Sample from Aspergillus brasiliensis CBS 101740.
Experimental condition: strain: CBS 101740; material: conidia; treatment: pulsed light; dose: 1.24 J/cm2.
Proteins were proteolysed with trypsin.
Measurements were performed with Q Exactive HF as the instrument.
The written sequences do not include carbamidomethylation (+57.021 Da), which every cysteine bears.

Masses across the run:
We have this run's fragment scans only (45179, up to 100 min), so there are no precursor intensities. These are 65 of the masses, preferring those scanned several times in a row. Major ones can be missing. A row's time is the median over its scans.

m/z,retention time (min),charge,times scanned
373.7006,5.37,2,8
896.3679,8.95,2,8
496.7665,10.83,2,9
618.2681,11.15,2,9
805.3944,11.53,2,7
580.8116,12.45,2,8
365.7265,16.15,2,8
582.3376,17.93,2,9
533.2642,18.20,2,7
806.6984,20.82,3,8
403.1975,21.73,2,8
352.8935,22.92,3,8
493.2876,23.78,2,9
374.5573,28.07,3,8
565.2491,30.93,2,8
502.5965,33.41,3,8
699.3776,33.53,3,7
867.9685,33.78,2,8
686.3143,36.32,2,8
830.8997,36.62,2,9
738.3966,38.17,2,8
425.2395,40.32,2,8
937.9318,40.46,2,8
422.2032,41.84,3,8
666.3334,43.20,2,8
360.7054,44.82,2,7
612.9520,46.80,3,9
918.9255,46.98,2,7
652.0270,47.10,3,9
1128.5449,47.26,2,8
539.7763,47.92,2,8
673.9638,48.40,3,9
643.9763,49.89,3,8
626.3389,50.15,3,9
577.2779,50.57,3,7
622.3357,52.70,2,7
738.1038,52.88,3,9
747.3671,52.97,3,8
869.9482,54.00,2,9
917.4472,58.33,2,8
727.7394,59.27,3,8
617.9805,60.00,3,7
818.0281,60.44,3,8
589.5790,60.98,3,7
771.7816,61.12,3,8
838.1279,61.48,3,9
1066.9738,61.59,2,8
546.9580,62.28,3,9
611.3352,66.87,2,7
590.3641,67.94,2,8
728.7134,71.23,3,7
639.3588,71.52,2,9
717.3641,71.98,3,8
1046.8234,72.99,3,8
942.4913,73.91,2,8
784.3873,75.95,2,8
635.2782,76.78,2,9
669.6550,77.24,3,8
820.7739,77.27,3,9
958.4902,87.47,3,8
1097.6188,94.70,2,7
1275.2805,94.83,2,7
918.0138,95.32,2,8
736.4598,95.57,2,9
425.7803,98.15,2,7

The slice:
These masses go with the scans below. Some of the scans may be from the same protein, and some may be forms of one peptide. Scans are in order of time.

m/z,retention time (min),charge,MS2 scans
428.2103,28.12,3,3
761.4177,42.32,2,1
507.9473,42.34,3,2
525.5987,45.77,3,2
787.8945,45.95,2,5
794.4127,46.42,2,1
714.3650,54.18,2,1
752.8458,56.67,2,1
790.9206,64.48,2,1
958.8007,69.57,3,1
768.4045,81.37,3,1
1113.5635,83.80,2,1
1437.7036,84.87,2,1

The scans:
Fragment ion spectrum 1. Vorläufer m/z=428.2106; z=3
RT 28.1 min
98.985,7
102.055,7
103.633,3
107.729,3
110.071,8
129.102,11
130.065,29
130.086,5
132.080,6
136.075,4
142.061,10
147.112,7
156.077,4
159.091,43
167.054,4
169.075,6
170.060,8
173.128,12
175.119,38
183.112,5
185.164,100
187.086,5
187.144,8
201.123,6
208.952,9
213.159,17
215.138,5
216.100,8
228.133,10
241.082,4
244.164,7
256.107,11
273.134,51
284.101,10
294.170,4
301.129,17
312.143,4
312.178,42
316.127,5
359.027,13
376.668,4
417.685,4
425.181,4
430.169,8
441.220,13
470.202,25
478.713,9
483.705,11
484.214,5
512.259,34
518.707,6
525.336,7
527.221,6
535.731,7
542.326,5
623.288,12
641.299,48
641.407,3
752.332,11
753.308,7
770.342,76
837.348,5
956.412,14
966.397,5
Candidate sequences:
* VINWEEAEHR, firm
Identified fragments: y1 at 175.119, y2 at 312.178, y3 at 441.220, y4 at 512.259, y5 at 641.299, y6 at 770.342, y7 at 956.412, y7^2 at 478.713, y8^2 at 535.731, b2 at 213.159, y5-H2O at 623.288, y5-H2O^2 at 312.143, y6-H2O at 752.332, y6-NH3 at 753.308, y6-H2O^2 at 376.668, y7-NH3^2 at 470.202, y8-NH3^2 at 527.221, a2 at 185.164, int IN at 228.133, int NW-CO at 273.134, int NW at 301.129, int WE at 316.127, int NWE at 430.169, imm(E) at 102.055, imm(H) at 110.071, imm(W) at 159.091

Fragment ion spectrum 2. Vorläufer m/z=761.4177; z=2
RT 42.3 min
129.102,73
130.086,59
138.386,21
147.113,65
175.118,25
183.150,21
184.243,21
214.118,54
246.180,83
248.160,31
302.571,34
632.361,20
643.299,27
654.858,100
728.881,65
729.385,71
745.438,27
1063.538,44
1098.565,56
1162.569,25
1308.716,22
Candidate sequences:
* VNPLSEHLTAVDVK, good
Identified fragments: y1 at 147.113, y2 at 246.180, y6 at 632.361, y7 at 745.438, y10 at 1098.565, y12 at 1308.716, y12^2 at 654.858, b2 at 214.118, y1-H2O at 129.102, y1-NH3 at 130.086

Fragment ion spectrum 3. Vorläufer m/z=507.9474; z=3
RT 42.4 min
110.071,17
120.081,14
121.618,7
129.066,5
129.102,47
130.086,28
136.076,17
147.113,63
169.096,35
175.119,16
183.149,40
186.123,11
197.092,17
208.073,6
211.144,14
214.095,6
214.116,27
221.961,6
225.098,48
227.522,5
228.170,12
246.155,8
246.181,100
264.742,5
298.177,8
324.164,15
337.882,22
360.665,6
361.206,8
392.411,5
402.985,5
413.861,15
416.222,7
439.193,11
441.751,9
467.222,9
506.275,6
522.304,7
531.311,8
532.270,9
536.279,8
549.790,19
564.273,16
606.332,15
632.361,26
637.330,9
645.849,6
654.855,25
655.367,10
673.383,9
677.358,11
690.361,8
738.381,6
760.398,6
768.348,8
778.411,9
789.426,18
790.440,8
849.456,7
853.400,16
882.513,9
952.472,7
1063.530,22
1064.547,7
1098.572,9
Same neutral mass as scan 2, at another charge and at about the same time. Shared peaks include that scan's b2, y1, y2, y6, y10 and y12^2.
Candidate sequences:
* VNPLSEHLTAVDVK, firm
Identified fragments: y1 at 147.113, y2 at 246.181, y3 at 361.206, y5 at 531.311, y6 at 632.361, y8 at 882.513, y8^2 at 441.751, y9^2 at 506.275, y10 at 1098.572, y10^2 at 549.790, y11^2 at 606.332, y12^2 at 654.855, b2 at 214.116, y1-H2O at 129.102, y1-NH3 at 130.086, y2-H2O at 228.170, y12-H2O^2 at 645.849, b2-NH3 at 197.092, a2 at 186.123, int PL-CO at 183.149, int PL at 211.144, int PLS at 298.177, int LSEH at 467.222, int PLSEH at 564.273, int PLSEHL at 677.358, imm(H) at 110.071

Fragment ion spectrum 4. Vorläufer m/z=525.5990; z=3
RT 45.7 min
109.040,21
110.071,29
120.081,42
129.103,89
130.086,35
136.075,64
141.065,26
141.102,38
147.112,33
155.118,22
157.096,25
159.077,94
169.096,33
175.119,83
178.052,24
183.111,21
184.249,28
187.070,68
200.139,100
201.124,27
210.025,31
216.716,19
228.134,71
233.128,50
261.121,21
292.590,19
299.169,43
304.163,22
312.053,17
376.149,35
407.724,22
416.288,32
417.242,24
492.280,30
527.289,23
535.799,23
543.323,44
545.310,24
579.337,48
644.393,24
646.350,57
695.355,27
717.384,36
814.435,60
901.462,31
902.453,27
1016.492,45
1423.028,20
Candidate sequences:
* NLAPYDSPATQLER, firm
Identified fragments: y1 at 175.119, y2 at 304.163, y3 at 417.242, y4 at 545.310, y5 at 646.350, y6 at 717.384, y7 at 814.435, y7^2 at 407.724, y8 at 901.462, y9 at 1016.492, b2 at 228.134, b3 at 299.169, y4-H2O at 527.289, a2 at 200.139, int PYD at 376.149, imm(Y) at 136.075

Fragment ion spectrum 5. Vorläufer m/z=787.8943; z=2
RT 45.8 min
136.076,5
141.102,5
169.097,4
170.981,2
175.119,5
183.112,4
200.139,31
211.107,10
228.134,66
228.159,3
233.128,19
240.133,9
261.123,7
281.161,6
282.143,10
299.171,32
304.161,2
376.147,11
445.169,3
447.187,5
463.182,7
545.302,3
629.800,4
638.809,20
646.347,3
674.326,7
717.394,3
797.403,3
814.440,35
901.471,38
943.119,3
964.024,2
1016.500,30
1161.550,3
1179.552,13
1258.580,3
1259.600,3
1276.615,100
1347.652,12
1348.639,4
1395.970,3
Same neutral mass as scan 4, at another charge and at about the same time. Recurring here: that scan's y1, y2, y4, y5, y6, y7, y8 and y9.
Candidate sequences:
* NLAPYDSPATQLER, firm
Identified fragments: y1 at 175.119, y2 at 304.161, y4 at 545.302, y5 at 646.347, y6 at 717.394, y7 at 814.440, y8 at 901.471, y9 at 1016.500, y10 at 1179.552, y11 at 1276.615, y11^2 at 638.809, y12 at 1347.652, b2 at 228.134, b3 at 299.171, y10-H2O at 1161.550, y11-H2O^2 at 629.800, b2-NH3 at 211.107, b3-H2O at 281.161, b3-NH3 at 282.143, a2 at 200.139, int AP-CO at 141.102, int AP at 169.097, int PY-CO at 233.128, int PY at 261.123, int PYD at 376.147, int APYD at 447.187, int PYDS at 463.182, imm(Y) at 136.076

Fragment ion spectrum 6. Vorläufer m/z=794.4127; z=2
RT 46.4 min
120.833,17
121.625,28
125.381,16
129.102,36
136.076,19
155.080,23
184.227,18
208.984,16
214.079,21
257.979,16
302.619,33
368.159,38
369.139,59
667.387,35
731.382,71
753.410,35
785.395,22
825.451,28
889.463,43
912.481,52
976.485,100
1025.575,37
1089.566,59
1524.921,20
Candidate sequences:
* QAADILSSAPAM[+15.9949]QIR, good
Identified fragments: y6 at 731.382, y8 at 889.463, y9 at 976.485, y10 at 1089.566, y6-CH4SO at 667.387, y10-CH4SO at 1025.575, b4-H2O at 368.159, b4-NH3 at 369.139, prec-H2O^2 at 785.395

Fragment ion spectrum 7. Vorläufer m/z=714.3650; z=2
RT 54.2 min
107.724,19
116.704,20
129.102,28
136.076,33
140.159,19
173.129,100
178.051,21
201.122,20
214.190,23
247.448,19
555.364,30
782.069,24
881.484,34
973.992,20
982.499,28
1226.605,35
Candidate sequences:
* TVDETYYPGLIR isolated at M+1, fair
Identified fragments: y5 at 555.364, y7 at 881.484, y10 at 1226.605, b2 at 201.122, a2 at 173.129, imm(Y) at 136.076

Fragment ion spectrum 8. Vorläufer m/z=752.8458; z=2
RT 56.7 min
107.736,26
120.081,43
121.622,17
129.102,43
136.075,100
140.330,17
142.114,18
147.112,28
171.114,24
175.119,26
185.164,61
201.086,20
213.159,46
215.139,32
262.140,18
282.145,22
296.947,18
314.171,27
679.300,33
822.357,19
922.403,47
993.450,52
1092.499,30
Candidate sequences: no peptide assigned

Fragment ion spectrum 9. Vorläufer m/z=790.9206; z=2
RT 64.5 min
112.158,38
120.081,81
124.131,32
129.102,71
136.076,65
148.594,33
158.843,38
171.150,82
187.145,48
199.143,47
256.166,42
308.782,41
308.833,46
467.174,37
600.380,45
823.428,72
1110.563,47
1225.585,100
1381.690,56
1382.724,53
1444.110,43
Candidate sequences:
* VVGVDSTVLDVTYGR isolated at M+1, good
Identified fragments: y7 at 823.428, y10 at 1110.563, y11 at 1225.585, y13 at 1381.690, b2 at 199.143, b3 at 256.166, a2 at 171.150, imm(Y) at 136.076

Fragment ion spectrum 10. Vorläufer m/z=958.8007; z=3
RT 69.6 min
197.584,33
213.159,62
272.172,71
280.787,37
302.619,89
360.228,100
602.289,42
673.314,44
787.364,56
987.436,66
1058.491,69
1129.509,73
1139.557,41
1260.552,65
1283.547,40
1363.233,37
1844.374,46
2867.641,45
Candidate sequences:
* VIFLPAM[+15.9949]NQTVQQQMAAAENAGEGPSR, good
Identified fragments: y6 at 602.289, y7 at 673.314, y8 at 787.364, y10 at 987.436, y11 at 1058.491, y12 at 1129.509, y13 at 1260.552, b2 at 213.159, b3 at 360.228

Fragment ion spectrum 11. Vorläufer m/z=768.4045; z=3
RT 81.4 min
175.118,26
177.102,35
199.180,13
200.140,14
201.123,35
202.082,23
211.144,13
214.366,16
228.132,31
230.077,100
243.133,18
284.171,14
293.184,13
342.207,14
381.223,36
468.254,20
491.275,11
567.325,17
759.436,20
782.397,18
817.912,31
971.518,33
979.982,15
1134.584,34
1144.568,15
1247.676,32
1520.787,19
Candidate sequences:
* DNVNLNLSSVIYYQIVSPHK, good
Identified fragments: y2 at 284.171, y3 at 381.223, y4 at 468.254, y5 at 567.325, y8 at 971.518, y9 at 1134.584, y10 at 1247.676, y13 at 1520.787, b2 at 230.077, a2 at 202.082, int NL-CO at 200.140, int LS at 201.123, int NL at 228.132

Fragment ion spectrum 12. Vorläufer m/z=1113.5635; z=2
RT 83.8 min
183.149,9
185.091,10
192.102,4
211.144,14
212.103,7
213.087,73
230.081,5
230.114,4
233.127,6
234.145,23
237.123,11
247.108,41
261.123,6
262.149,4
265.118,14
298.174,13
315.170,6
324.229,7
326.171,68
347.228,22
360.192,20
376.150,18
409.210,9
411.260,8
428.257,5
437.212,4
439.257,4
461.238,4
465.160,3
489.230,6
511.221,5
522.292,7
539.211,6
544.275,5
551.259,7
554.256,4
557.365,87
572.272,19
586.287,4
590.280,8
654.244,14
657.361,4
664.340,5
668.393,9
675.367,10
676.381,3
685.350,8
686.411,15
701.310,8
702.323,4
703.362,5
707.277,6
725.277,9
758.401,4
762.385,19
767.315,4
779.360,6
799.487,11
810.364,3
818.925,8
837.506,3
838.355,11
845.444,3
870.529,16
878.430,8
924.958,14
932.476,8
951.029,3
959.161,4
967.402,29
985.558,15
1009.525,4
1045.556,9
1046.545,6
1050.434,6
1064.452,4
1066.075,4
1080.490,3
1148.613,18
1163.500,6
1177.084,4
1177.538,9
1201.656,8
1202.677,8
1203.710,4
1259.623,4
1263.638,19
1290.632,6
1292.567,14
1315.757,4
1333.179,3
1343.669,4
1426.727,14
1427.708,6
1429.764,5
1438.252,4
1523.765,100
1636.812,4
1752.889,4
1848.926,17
Candidate sequences:
* YTLPDLPYDYDALEPIISK, firm
Identified fragments: y2 at 234.145, y3 at 347.228, y5 at 557.365, y6 at 686.411, y7 at 799.487, y8 at 870.529, y9 at 985.558, y10 at 1148.613, y11 at 1263.638, y12 at 1426.727, y13 at 1523.765, y13^2 at 762.385, y14^2 at 818.925, y16 at 1848.926, y16^2 at 924.958, b2 at 265.118, b5 at 590.280, b6 at 703.362, y6-H2O at 668.393, b2-H2O at 247.108, b3-H2O at 360.192, b5-H2O at 572.272, b6-H2O at 685.350, a2 at 237.123, a6 at 675.367, int LP-CO at 183.149, int PD-CO at 185.091, int LP at 211.144, int PD at 213.087, int PY-CO at 233.127, int PY at 261.123, int PII at 324.229, int LPD at 326.171, int PYD at 376.150, int PIIS at 411.260, int LPDL at 439.257, int DYDA at 465.160, int DLPY at 489.230, int PYDY at 539.211, int PDLPY at 586.287, int PYDYD at 654.244, int PDLPYD at 701.310, int PYDYDA at 725.277

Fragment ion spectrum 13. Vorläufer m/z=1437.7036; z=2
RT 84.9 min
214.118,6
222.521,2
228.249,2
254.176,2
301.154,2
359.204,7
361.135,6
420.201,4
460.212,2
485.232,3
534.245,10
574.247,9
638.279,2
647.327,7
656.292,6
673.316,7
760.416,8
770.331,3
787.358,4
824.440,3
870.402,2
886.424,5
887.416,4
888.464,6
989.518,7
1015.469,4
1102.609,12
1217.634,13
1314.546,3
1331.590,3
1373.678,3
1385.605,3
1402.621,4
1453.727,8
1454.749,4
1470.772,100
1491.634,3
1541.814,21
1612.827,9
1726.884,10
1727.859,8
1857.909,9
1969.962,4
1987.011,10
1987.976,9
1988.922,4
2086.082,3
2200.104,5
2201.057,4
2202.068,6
Candidate sequences:
* VIFLPAMNQTVQQQM[+15.9949]AAAENAGEGPSR, tentative
* VIFLPAM[+15.9949]NQTVQQQMAAAENAGEGPSR, speculative
Same sequence; the site is what is uncertain.
Identified fragments for the first candidate: y3 at 359.204, y7 at 673.316, y8 at 787.358, y19 at 1988.922, b13 at 1470.772, b20 at 2202.068, y7-NH3 at 656.292, y8-NH3 at 770.331, b13-NH3 at 1453.727, b15-H2O at 1727.859, int AAA at 214.118

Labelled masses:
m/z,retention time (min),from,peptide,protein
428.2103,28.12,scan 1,VINWEEAEHR,Superoxide dismutase (A0A1L9URV2)
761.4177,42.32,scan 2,VNPLSEHLTAVDVK,Band 7 domain-containing protein (A0A1L9UWD1)
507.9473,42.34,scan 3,VNPLSEHLTAVDVK,Band 7 domain-containing protein (A0A1L9UWD1)
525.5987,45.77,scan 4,NLAPYDSPATQLER,Superoxide dismutase (A0A1L9URV2)
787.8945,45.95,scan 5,NLAPYDSPATQLER,Superoxide dismutase (A0A1L9URV2)
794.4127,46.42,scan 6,QAADILSSAPAM[+15.9949]QIR,Band 7 domain-containing protein (A0A1L9UWD1)
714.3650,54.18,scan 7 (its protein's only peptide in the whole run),TVDETYYPGLIR isolated at M+1 (uncertain),"Pyruvate dehydrogenase E1 component subunit alpha (A0A1L9V1N2), if the peptide is right (rests on one peptide)"
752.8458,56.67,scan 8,unknown,-
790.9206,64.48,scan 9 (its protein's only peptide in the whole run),VVGVDSTVLDVTYGR isolated at M+1,YAG7-like dimerisation domain-containing protein (A0A1L9UMS0) (rests on one peptide)
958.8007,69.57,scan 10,VIFLPAM[+15.9949]NQTVQQQMAAAENAGEGPSR,Band 7 domain-containing protein (A0A1L9UWD1)
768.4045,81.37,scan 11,DNVNLNLSSVIYYQIVSPHK,Band 7 domain-containing protein (A0A1L9UWD1)
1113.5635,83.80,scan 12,YTLPDLPYDYDALEPIISK,Superoxide dismutase (A0A1L9URV2)
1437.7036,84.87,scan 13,VIFLPAMNQTVQQQM[+15.9949]AAAENAGEGPSR (uncertain),"Band 7 domain-containing protein (A0A1L9UWD1), if the peptide is right"

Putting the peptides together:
- Scans 1, 4, 5 and 12: 3 peptides of Superoxide dismutase (ASPBRDRAFT_39460, A0A1L9URV2). These scans cover residues 5-23, 83-96 and 188-197 of its 210 residues.
- Scans 2, 3, 6, 10 and 11: 4 peptides of Band 7 domain-containing protein (ASPBRDRAFT_26418, A0A1L9UWD1). These scans cover residues 117-130, 145-164, 269-283 and 299-325 of its 345 residues. Scan 13 may belong here too.